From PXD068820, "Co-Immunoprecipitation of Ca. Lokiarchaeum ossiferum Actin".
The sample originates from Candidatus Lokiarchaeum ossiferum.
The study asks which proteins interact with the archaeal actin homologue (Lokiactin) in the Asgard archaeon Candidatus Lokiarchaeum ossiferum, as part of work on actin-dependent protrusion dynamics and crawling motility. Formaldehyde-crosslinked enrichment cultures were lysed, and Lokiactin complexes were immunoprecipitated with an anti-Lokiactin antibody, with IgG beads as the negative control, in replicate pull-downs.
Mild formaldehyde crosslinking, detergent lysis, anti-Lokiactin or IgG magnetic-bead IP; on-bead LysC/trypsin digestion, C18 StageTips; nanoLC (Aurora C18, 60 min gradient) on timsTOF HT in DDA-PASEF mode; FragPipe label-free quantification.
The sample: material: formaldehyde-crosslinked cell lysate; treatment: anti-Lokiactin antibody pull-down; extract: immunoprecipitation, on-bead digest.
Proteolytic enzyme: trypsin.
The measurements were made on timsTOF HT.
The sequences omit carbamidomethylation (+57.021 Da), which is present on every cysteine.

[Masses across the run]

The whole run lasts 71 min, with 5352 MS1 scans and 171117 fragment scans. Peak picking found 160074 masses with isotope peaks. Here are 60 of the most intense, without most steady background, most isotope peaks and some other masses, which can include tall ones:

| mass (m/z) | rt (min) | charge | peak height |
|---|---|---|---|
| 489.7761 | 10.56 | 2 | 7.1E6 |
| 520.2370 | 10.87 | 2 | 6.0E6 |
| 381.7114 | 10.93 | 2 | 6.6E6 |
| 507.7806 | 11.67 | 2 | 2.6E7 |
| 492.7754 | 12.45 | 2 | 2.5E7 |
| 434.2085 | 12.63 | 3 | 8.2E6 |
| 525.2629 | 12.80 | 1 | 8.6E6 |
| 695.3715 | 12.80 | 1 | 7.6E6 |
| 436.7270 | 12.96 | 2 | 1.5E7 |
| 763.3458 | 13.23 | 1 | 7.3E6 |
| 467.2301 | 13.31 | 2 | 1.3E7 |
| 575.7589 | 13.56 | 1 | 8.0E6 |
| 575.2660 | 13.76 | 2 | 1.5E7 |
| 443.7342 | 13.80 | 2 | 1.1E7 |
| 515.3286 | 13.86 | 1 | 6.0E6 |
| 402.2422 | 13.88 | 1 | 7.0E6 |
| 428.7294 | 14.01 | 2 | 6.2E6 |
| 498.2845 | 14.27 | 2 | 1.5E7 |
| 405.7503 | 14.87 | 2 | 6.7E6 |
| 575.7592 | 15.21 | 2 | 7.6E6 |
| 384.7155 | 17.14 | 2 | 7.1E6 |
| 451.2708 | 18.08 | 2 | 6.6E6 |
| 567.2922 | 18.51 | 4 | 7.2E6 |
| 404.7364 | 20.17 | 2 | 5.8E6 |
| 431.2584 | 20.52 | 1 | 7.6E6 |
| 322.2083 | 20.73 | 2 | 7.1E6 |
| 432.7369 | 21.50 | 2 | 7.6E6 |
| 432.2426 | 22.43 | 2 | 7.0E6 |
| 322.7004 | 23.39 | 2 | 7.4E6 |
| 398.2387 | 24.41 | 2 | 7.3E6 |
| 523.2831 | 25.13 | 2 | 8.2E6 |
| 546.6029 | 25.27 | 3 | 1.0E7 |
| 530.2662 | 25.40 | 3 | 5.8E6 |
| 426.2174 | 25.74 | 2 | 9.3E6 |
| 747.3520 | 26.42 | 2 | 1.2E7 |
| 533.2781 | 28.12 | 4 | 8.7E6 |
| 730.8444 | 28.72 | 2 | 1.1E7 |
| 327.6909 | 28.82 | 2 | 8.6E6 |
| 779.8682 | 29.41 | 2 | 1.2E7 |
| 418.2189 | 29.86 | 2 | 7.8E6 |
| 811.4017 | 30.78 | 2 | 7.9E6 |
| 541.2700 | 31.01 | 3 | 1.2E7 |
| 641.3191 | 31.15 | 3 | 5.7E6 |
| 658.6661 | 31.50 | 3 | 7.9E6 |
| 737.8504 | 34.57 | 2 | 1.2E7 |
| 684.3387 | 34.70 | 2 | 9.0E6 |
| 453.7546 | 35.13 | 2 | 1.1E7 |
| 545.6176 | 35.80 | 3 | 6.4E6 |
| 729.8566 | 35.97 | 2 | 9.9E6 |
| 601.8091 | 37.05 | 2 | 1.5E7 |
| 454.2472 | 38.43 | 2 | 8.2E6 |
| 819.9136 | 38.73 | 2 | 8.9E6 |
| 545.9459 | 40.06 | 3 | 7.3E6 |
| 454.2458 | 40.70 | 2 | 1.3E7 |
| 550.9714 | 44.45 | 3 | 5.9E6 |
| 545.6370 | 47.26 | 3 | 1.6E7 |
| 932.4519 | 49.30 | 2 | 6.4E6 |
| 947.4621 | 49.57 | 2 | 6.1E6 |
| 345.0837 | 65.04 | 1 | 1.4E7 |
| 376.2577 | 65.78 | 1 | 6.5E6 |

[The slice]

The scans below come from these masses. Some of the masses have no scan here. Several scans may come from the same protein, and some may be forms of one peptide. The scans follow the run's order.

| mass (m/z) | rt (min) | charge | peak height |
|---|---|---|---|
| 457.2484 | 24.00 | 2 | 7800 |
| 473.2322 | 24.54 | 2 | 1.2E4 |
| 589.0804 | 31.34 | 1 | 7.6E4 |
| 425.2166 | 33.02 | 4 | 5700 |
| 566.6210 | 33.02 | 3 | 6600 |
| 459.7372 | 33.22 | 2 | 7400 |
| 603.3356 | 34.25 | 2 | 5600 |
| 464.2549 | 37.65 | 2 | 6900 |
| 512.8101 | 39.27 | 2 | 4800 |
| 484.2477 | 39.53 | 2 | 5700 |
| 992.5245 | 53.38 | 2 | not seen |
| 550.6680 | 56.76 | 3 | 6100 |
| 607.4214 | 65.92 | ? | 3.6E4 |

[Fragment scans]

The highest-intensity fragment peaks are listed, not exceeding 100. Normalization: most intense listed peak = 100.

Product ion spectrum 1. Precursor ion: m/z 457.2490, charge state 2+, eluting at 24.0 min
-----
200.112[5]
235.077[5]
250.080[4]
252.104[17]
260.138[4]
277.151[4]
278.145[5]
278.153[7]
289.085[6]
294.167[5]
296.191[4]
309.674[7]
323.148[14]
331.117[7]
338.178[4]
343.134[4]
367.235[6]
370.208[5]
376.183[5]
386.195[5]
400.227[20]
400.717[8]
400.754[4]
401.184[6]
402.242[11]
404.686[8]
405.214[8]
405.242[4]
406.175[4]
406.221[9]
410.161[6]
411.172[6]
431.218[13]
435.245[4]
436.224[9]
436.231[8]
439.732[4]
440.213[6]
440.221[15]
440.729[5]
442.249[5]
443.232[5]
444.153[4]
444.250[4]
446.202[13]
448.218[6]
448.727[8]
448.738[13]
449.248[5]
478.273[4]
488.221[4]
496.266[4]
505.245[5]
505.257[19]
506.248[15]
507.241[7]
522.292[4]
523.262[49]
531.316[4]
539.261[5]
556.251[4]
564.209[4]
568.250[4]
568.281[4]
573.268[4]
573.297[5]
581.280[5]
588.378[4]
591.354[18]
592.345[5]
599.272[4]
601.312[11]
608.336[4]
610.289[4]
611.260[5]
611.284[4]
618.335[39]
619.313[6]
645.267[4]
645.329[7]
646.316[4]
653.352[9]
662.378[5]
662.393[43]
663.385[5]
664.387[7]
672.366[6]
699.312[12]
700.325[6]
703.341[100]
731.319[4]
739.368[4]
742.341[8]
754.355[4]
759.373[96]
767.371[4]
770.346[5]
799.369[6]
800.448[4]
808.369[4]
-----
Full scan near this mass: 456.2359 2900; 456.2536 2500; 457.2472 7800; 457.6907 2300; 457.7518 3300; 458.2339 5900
Possible identities:
  NHAISIMK | high, 99%
From: GDP-L-fucose synthase (NEF87_003990, A0ABY6HWA6)
Annotated peaks:
278.153 → y2
478.273 → y4
591.354 → y5
662.393 → y6
400.227 → y7++
323.148 → b3
436.231 → b4
523.262 → b5
505.257 → b5-H2O
618.335 → b6-H2O
619.313 → b6-NH3
309.674 → b6-H2O++
448.738 → prec-NH3++

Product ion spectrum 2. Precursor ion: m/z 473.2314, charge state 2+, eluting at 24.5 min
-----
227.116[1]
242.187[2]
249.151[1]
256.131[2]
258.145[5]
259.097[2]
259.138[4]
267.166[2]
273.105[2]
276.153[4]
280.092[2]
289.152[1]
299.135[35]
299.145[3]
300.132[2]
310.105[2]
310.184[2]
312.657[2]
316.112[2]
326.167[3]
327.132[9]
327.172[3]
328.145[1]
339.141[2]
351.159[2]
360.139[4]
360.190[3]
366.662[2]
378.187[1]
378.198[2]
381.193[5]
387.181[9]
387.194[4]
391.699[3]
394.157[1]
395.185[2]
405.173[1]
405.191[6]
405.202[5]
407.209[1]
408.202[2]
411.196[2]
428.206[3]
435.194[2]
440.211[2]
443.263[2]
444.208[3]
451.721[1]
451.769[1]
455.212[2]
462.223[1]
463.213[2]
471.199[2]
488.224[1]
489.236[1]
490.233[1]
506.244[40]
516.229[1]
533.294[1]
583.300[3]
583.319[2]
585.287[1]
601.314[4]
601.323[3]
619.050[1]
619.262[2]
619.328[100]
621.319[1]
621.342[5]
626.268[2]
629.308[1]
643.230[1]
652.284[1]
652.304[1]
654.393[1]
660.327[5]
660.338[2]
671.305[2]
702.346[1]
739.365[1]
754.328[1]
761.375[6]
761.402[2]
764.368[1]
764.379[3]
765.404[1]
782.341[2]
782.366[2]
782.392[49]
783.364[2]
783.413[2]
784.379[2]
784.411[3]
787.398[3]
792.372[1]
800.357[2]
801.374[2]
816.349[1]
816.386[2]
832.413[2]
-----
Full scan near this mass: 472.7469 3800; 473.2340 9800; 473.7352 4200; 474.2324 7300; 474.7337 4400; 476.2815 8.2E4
Possible identities:
  YYITEEK | high, 99%
From: Exosome complex component Rrp4 (rrp4, A0ABY6HS72)
Annotated peaks:
276.153 → y2
405.202 → y3
506.244 → y4
619.328 → y5
782.392 → y6
391.699 → y6++
327.132 → b2
440.211 → b3
258.145 → y2-H2O
387.181 → y3-H2O
601.323 → y5-H2O
764.379 → y6-H2O
652.304 → b5-H2O
299.135 → a2
360.139 → internal TEE
360.190 → internal YIT-H2O
378.198 → internal YIT

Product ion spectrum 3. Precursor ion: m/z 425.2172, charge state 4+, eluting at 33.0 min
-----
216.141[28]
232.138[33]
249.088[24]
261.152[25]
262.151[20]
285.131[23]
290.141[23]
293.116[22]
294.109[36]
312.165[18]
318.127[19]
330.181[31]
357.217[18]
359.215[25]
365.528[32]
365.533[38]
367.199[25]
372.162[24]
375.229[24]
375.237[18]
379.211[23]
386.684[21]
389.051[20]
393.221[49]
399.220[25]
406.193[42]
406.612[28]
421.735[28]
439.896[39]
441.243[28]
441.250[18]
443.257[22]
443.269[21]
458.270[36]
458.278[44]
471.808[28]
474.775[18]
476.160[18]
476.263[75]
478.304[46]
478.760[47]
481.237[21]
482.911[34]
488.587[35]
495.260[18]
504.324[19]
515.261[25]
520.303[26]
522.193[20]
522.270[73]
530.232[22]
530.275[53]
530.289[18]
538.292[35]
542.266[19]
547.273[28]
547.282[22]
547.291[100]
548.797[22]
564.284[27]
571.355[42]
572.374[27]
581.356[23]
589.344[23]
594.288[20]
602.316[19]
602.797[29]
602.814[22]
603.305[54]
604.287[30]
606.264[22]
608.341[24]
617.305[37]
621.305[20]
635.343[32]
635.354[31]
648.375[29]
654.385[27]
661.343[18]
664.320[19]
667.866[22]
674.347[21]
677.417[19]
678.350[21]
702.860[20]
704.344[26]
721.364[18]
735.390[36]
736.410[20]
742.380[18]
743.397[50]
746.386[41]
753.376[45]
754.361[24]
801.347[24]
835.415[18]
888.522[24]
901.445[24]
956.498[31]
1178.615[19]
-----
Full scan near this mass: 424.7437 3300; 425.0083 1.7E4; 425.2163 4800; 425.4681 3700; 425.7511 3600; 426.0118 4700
Possible identities:
  AYELQHNVNVHFAR | fairly high, 90%
From: GDP-L-fucose synthase (NEF87_003990, A0ABY6HWA6)
Annotated peaks:
393.221 → y3
530.289 → y4
743.397 → y6
421.735 → y7++
956.498 → y8
478.760 → y8++
547.282 → y9++
667.866 → y11++
488.587 → y12+++
602.797 → y10-NH3++
753.376 → b13-H2O++

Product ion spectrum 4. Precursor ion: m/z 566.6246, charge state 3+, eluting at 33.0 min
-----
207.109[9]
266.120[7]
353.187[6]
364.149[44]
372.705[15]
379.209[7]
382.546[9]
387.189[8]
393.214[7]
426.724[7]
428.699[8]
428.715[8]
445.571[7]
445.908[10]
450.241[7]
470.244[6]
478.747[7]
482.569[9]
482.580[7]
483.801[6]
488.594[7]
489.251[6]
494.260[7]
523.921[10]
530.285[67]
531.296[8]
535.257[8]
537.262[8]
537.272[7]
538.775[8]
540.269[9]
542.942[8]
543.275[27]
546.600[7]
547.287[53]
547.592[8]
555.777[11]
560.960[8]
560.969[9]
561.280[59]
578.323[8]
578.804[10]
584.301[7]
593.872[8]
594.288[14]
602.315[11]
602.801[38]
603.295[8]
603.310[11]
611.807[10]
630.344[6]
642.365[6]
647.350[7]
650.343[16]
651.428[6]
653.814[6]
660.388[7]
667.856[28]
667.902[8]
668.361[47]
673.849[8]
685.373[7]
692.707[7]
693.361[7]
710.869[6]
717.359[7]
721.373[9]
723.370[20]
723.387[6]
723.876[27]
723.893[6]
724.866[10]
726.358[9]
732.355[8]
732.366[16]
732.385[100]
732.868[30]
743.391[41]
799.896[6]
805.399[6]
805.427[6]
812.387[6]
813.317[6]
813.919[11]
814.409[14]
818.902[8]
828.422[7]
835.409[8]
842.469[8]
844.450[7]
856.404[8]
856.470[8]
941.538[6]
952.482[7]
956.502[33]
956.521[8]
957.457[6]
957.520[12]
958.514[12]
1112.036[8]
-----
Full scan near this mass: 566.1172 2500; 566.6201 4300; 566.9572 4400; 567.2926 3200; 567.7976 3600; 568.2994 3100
Same neutral mass as scan 3, in a different charge state and at about the same time. Recurring here: scan 3's y4, y6, y8, y9++ and y11++.
Possible identities:
  AYELQHNVNVHFAR | high, 99%
From: GDP-L-fucose synthase (NEF87_003990, A0ABY6HWA6)
Annotated peaks:
530.285 → y4
743.391 → y6
842.469 → y7
956.502 → y8
547.287 → y9++
667.856 → y11++
732.385 → y12++
813.919 → y13++
542.942 → y13+++
364.149 → b3
856.404 → b7
428.699 → b7++
535.257 → b9++
726.358 → y6-NH3
470.244 → y8-NH3++
538.775 → y9-NH3++
602.801 → y10-NH3++
723.370 → y12-H2O++
723.876 → y12-NH3++
805.399 → y13-NH3++
207.109 → a2
379.209 → internal LQH

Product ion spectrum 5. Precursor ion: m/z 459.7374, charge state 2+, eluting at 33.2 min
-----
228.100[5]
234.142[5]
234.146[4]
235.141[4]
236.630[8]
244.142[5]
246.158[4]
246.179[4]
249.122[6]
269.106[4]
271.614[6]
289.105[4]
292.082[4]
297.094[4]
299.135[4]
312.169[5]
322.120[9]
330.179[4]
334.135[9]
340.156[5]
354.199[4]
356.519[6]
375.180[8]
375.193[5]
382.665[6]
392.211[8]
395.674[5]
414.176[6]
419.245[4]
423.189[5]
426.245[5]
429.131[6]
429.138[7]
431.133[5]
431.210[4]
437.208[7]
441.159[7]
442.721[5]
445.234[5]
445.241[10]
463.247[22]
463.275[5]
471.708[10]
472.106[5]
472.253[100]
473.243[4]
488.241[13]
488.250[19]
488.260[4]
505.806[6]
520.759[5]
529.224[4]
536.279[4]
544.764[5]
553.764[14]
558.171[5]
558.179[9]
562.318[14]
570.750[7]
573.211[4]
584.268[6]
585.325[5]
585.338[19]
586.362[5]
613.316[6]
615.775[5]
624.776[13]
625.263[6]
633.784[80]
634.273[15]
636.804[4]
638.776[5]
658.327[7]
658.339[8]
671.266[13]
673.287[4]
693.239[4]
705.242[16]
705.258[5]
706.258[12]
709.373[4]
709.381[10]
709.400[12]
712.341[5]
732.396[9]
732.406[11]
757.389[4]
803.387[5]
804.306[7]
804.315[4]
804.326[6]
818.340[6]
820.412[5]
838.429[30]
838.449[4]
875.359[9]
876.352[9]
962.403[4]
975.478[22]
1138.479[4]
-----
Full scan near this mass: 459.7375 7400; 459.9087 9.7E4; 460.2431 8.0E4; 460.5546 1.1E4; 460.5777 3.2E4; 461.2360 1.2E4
Possible identities:
  DAFIPEAR | high, 98%
From: GDP-L-fucose synthase (NEF87_003990, A0ABY6HWA6)
Annotated peaks:
246.158 → y2
375.193 → y3
472.253 → y4
236.630 → y4++
585.338 → y5
732.406 → y6
334.135 → b3

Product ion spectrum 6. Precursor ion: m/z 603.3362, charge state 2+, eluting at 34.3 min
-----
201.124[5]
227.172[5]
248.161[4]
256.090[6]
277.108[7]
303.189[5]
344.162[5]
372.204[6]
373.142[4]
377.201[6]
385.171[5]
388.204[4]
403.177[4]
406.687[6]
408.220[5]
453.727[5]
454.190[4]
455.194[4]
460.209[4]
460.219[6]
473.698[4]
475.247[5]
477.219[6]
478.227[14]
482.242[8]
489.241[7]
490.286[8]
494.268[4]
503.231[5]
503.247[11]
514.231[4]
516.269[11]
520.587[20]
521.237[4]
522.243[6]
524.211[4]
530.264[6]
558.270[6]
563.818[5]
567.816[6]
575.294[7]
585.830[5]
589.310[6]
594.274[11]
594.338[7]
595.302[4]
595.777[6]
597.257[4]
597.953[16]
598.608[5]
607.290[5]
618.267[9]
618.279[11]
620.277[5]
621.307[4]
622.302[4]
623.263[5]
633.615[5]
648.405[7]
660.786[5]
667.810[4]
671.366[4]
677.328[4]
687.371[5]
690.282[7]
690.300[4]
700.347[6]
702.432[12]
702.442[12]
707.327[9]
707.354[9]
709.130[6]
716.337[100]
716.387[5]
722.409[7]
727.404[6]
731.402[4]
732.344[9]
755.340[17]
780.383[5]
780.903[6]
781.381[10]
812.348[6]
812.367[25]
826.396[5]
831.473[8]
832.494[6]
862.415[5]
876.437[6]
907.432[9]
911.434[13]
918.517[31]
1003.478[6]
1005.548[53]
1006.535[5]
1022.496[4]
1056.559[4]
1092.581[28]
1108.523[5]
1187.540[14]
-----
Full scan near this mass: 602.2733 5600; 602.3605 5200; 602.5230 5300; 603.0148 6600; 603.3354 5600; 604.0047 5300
Possible identities:
  ISSSEVLIETK | high, 99%
From: Acryloyl-coenzyme A reductase (NEF87_000328, A0ABY6HL51)
Annotated peaks:
248.161 → y2
377.201 → y3
490.286 → y4
702.442 → y6
918.517 → y8
1005.548 → y9
1092.581 → y10
201.124 → b2
716.387 → b7
494.268 → y9-H2O++

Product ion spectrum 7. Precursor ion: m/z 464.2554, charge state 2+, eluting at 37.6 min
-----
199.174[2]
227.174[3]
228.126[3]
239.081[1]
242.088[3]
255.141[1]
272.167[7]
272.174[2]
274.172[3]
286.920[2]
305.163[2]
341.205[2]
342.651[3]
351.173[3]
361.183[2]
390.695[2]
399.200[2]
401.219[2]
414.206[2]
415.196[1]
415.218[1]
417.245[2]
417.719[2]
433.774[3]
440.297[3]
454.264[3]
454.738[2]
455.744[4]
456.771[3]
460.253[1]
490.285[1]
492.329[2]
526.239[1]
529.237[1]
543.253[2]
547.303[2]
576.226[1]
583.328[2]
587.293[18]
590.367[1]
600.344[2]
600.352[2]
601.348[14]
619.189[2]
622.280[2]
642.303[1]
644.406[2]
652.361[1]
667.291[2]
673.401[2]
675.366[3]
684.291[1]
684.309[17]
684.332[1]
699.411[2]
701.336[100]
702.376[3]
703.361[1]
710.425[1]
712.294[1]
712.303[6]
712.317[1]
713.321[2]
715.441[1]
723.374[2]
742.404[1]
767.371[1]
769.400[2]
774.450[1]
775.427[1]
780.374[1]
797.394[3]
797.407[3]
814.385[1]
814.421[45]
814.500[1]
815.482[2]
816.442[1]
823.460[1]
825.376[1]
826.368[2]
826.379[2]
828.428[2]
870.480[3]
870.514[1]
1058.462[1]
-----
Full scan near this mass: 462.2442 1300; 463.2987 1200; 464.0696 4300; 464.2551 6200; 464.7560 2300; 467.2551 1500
Possible identities:
  ILNWEPR | high, 98%
From: GDP-L-fucose synthase (NEF87_003990, A0ABY6HWA6)
Annotated peaks:
272.174 → y2
401.219 → y3
587.293 → y4
701.336 → y5
351.173 → y5++
814.421 → y6
227.174 → b2
255.141 → y2-NH3
684.309 → y5-NH3
797.394 → y6-NH3
399.200 → y6-NH3++
455.744 → prec-NH3++
543.253 → internal LNWE

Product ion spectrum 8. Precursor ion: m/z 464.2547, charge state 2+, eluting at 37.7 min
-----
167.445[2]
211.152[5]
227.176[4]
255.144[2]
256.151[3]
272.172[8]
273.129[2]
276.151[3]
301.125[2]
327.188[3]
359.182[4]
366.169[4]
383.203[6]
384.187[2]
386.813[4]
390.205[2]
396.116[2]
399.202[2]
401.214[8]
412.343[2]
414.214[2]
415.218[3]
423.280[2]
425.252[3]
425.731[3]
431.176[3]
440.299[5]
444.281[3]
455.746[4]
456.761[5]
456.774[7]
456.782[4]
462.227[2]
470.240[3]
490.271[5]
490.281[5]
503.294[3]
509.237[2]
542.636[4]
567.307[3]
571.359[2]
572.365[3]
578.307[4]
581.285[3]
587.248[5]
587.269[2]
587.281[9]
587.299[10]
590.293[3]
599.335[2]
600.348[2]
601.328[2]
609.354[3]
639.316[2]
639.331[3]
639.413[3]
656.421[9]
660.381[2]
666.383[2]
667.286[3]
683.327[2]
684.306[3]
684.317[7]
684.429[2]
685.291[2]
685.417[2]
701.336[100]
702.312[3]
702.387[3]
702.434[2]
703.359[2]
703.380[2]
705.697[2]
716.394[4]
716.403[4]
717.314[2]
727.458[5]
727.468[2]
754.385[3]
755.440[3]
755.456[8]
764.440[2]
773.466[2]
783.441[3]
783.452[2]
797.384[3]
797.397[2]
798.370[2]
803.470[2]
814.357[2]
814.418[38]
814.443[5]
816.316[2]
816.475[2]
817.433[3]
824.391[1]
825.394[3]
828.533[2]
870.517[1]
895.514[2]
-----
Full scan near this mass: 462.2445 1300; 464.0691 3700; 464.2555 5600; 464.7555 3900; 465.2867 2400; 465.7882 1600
Same precursor as scan 7 and at about the same time. Recurring here: scan 7's b2, y2, y3, y4, y5 and y6.
Possible identities:
  ILNWEPR | high, 99%
From: GDP-L-fucose synthase (NEF87_003990, A0ABY6HWA6)
Annotated peaks:
272.172 → y2
401.214 → y3
587.299 → y4
701.336 → y5
814.418 → y6
227.176 → b2
255.144 → y2-NH3
383.203 → y3-H2O
384.187 → y3-NH3
683.327 → y5-H2O
684.306 → y5-NH3
797.397 → y6-NH3
399.202 → y6-NH3++
639.316 → b5-NH3
455.746 → prec-NH3++
414.214 → internal LNW

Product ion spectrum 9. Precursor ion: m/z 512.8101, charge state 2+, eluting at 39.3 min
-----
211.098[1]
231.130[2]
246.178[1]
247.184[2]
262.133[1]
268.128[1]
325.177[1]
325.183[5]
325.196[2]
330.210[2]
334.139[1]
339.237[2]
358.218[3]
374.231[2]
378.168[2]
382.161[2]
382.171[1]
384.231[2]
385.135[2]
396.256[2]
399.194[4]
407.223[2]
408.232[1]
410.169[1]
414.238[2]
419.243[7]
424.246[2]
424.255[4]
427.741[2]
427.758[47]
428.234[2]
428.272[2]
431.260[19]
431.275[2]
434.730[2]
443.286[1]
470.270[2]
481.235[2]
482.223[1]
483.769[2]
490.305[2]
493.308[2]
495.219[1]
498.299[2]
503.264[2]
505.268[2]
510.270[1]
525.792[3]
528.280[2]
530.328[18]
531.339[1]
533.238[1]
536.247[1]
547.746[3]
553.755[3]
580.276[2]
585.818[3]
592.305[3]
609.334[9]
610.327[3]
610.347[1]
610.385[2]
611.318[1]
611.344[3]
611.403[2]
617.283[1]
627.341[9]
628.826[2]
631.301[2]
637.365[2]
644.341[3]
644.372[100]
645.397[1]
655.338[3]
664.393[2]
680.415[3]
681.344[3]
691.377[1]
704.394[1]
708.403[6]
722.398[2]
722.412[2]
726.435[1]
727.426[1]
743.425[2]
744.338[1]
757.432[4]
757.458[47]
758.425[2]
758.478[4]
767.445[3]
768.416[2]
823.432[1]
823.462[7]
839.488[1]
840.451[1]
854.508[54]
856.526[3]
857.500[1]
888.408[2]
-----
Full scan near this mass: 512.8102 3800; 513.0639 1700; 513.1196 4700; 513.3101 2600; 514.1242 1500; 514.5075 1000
Possible identities:
  GLPINVGQVK | high, 99%
From: GDP-L-fucose synthase (NEF87_003990, A0ABY6HWA6)
Annotated peaks:
246.178 → y2
431.260 → y4
530.328 → y5
644.372 → y6
757.458 → y7
854.508 → y8
427.758 → y8++
414.238 → y4-NH3
627.341 → y6-NH3
419.243 → y8-NH3++
424.255 → internal PINV
609.334 → internal PINVGQ

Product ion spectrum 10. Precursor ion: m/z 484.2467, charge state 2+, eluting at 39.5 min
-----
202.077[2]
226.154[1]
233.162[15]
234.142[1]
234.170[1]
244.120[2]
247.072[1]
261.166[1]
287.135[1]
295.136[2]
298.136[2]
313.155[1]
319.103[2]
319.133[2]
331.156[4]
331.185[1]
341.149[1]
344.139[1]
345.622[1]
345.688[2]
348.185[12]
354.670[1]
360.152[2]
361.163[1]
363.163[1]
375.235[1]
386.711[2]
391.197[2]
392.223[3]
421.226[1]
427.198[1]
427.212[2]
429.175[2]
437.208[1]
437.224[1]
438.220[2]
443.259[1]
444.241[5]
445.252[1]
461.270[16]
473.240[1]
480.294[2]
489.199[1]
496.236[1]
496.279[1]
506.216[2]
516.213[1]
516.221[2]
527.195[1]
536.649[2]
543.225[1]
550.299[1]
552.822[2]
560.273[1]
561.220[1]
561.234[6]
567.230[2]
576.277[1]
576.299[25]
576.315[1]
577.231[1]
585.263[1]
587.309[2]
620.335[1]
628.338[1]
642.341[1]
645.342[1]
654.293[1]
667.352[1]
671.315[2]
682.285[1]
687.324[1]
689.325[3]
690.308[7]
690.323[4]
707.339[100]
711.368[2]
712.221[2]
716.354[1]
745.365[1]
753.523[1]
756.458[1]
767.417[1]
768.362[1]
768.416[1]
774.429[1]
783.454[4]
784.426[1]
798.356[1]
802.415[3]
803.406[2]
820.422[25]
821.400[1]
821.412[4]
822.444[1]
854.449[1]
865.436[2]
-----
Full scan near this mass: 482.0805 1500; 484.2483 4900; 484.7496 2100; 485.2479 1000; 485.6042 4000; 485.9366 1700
Possible identities:
  FLMDINSK | high, 99%
From: Exosome complex component Rrp4 (rrp4, A0ABY6HS72)
Annotated peaks:
234.142 → y2
348.185 → y3
461.270 → y4
576.299 → y5
707.339 → y6
820.422 → y7
821.400 → b7
331.156 → y3-NH3
443.259 → y4-H2O
444.241 → y4-NH3
689.325 → y6-H2O
690.308 → y6-NH3
802.415 → y7-H2O
803.406 → y7-NH3
716.354 → b6-H2O
233.162 → a2
247.072 → internal MD
473.240 → internal LMDI

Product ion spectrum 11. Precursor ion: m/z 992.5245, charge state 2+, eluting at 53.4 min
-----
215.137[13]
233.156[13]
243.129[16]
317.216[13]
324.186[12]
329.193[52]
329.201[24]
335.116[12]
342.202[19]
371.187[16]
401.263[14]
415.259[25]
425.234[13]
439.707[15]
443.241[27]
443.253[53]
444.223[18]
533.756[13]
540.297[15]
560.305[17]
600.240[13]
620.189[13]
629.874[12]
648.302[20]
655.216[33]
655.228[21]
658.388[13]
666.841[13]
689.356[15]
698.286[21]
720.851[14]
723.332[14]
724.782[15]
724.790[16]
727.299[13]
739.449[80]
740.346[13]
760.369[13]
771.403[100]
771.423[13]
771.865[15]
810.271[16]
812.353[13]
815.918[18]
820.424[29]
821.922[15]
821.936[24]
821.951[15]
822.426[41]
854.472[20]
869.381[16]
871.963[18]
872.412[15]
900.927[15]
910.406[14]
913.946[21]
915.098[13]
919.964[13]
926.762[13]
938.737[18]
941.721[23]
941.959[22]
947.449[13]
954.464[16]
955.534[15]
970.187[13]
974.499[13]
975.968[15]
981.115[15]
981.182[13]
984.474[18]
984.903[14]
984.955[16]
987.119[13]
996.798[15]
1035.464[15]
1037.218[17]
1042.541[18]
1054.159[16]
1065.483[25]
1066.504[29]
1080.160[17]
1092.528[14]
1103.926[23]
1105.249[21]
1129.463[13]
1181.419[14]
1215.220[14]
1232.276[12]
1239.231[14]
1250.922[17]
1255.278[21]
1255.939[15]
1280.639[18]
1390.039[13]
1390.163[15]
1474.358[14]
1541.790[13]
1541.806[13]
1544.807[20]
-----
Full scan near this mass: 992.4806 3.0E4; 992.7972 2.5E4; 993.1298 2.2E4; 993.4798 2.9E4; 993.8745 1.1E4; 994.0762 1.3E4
Possible identities:
  EIVTPGMTLSTDPSLIPGR | fairly high, 90%
From: Exosome complex component Rrp4 (rrp4, A0ABY6HS72)
Annotated peaks:
329.193 → y3
739.449 → y7
854.472 → y8
955.534 → y9
1042.541 → y10
1541.806 → y15
771.403 → y15++
821.922 → y16++
342.202 → b3
443.253 → b4
540.297 → b5
324.186 → b3-H2O
425.234 → b4-H2O
215.137 → a2

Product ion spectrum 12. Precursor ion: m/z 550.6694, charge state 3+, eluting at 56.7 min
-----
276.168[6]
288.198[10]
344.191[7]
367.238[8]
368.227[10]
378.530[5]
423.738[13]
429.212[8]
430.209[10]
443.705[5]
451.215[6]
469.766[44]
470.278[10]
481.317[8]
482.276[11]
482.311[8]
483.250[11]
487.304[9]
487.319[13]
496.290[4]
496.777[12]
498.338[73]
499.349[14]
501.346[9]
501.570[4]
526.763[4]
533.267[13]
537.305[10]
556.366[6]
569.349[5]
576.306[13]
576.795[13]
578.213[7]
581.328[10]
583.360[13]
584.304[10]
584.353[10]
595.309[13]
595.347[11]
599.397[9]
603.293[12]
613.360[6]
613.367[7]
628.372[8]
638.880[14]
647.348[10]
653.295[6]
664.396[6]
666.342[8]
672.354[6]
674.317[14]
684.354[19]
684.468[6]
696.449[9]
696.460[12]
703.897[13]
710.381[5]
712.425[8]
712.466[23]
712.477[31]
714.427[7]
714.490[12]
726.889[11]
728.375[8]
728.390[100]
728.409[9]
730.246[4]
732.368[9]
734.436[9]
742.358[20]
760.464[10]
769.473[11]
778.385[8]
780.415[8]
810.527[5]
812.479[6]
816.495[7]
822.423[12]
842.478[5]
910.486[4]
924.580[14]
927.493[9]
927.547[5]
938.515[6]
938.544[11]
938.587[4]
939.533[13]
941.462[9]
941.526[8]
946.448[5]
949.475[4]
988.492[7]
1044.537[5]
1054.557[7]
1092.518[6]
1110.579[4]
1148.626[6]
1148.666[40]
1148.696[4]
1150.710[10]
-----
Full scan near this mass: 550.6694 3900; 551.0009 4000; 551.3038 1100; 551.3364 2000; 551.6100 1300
Possible identities:
  IIFKPLPIDDPILR | high, 99%
From: GDP-L-fucose synthase (NEF87_003990, A0ABY6HWA6)
Annotated peaks:
288.198 → y2
498.338 → y4
613.367 → y5
728.390 → y6
938.544 → y8
469.766 → y8++
1148.666 → y10
638.880 → y11++
712.425 → y12++
599.397 → b5
712.477 → b6
481.317 → y4-NH3
595.347 → y5-H2O
710.381 → y6-H2O
703.897 → y12-NH3++

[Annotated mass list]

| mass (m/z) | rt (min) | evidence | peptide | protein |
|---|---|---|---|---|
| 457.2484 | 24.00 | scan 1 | NHAISIMK | GDP-L-fucose synthase (A0ABY6HWA6) |
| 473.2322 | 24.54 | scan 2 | YYITEEK | rrp4 |
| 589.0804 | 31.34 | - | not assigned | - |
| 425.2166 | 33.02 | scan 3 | AYELQHNVNVHFAR | GDP-L-fucose synthase (A0ABY6HWA6) |
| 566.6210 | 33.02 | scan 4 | AYELQHNVNVHFAR | GDP-L-fucose synthase (A0ABY6HWA6) |
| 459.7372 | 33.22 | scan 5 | DAFIPEAR | GDP-L-fucose synthase (A0ABY6HWA6) |
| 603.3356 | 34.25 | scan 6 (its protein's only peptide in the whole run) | ISSSEVLIETK | Acryloyl-coenzyme A reductase (A0ABY6HL51) (rests on one peptide) |
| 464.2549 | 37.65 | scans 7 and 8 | ILNWEPR | GDP-L-fucose synthase (A0ABY6HWA6) |
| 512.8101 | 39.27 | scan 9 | GLPINVGQVK | GDP-L-fucose synthase (A0ABY6HWA6) |
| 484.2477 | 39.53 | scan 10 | FLMDINSK | rrp4 |
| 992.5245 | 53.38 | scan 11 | EIVTPGMTLSTDPSLIPGR | rrp4 |
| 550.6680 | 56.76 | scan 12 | IIFKPLPIDDPILR | GDP-L-fucose synthase (A0ABY6HWA6) |
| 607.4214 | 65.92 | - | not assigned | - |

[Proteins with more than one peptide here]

- Scans 1, 3, 4, 5, 7, 8, 9 and 12: 6 peptides of GDP-L-fucose synthase (NEF87_003990, A0ABY6HWA6). These scans cover residues 121-128, 197-210, 267-284, 305-318 and 328-334 of its 353 residues.
- Scans 2, 10 and 11: 3 peptides of Exosome complex component Rrp4 (rrp4, A0ABY6HS72). These scans cover residues 14-32, 86-93 and 241-247 of its 253 residues.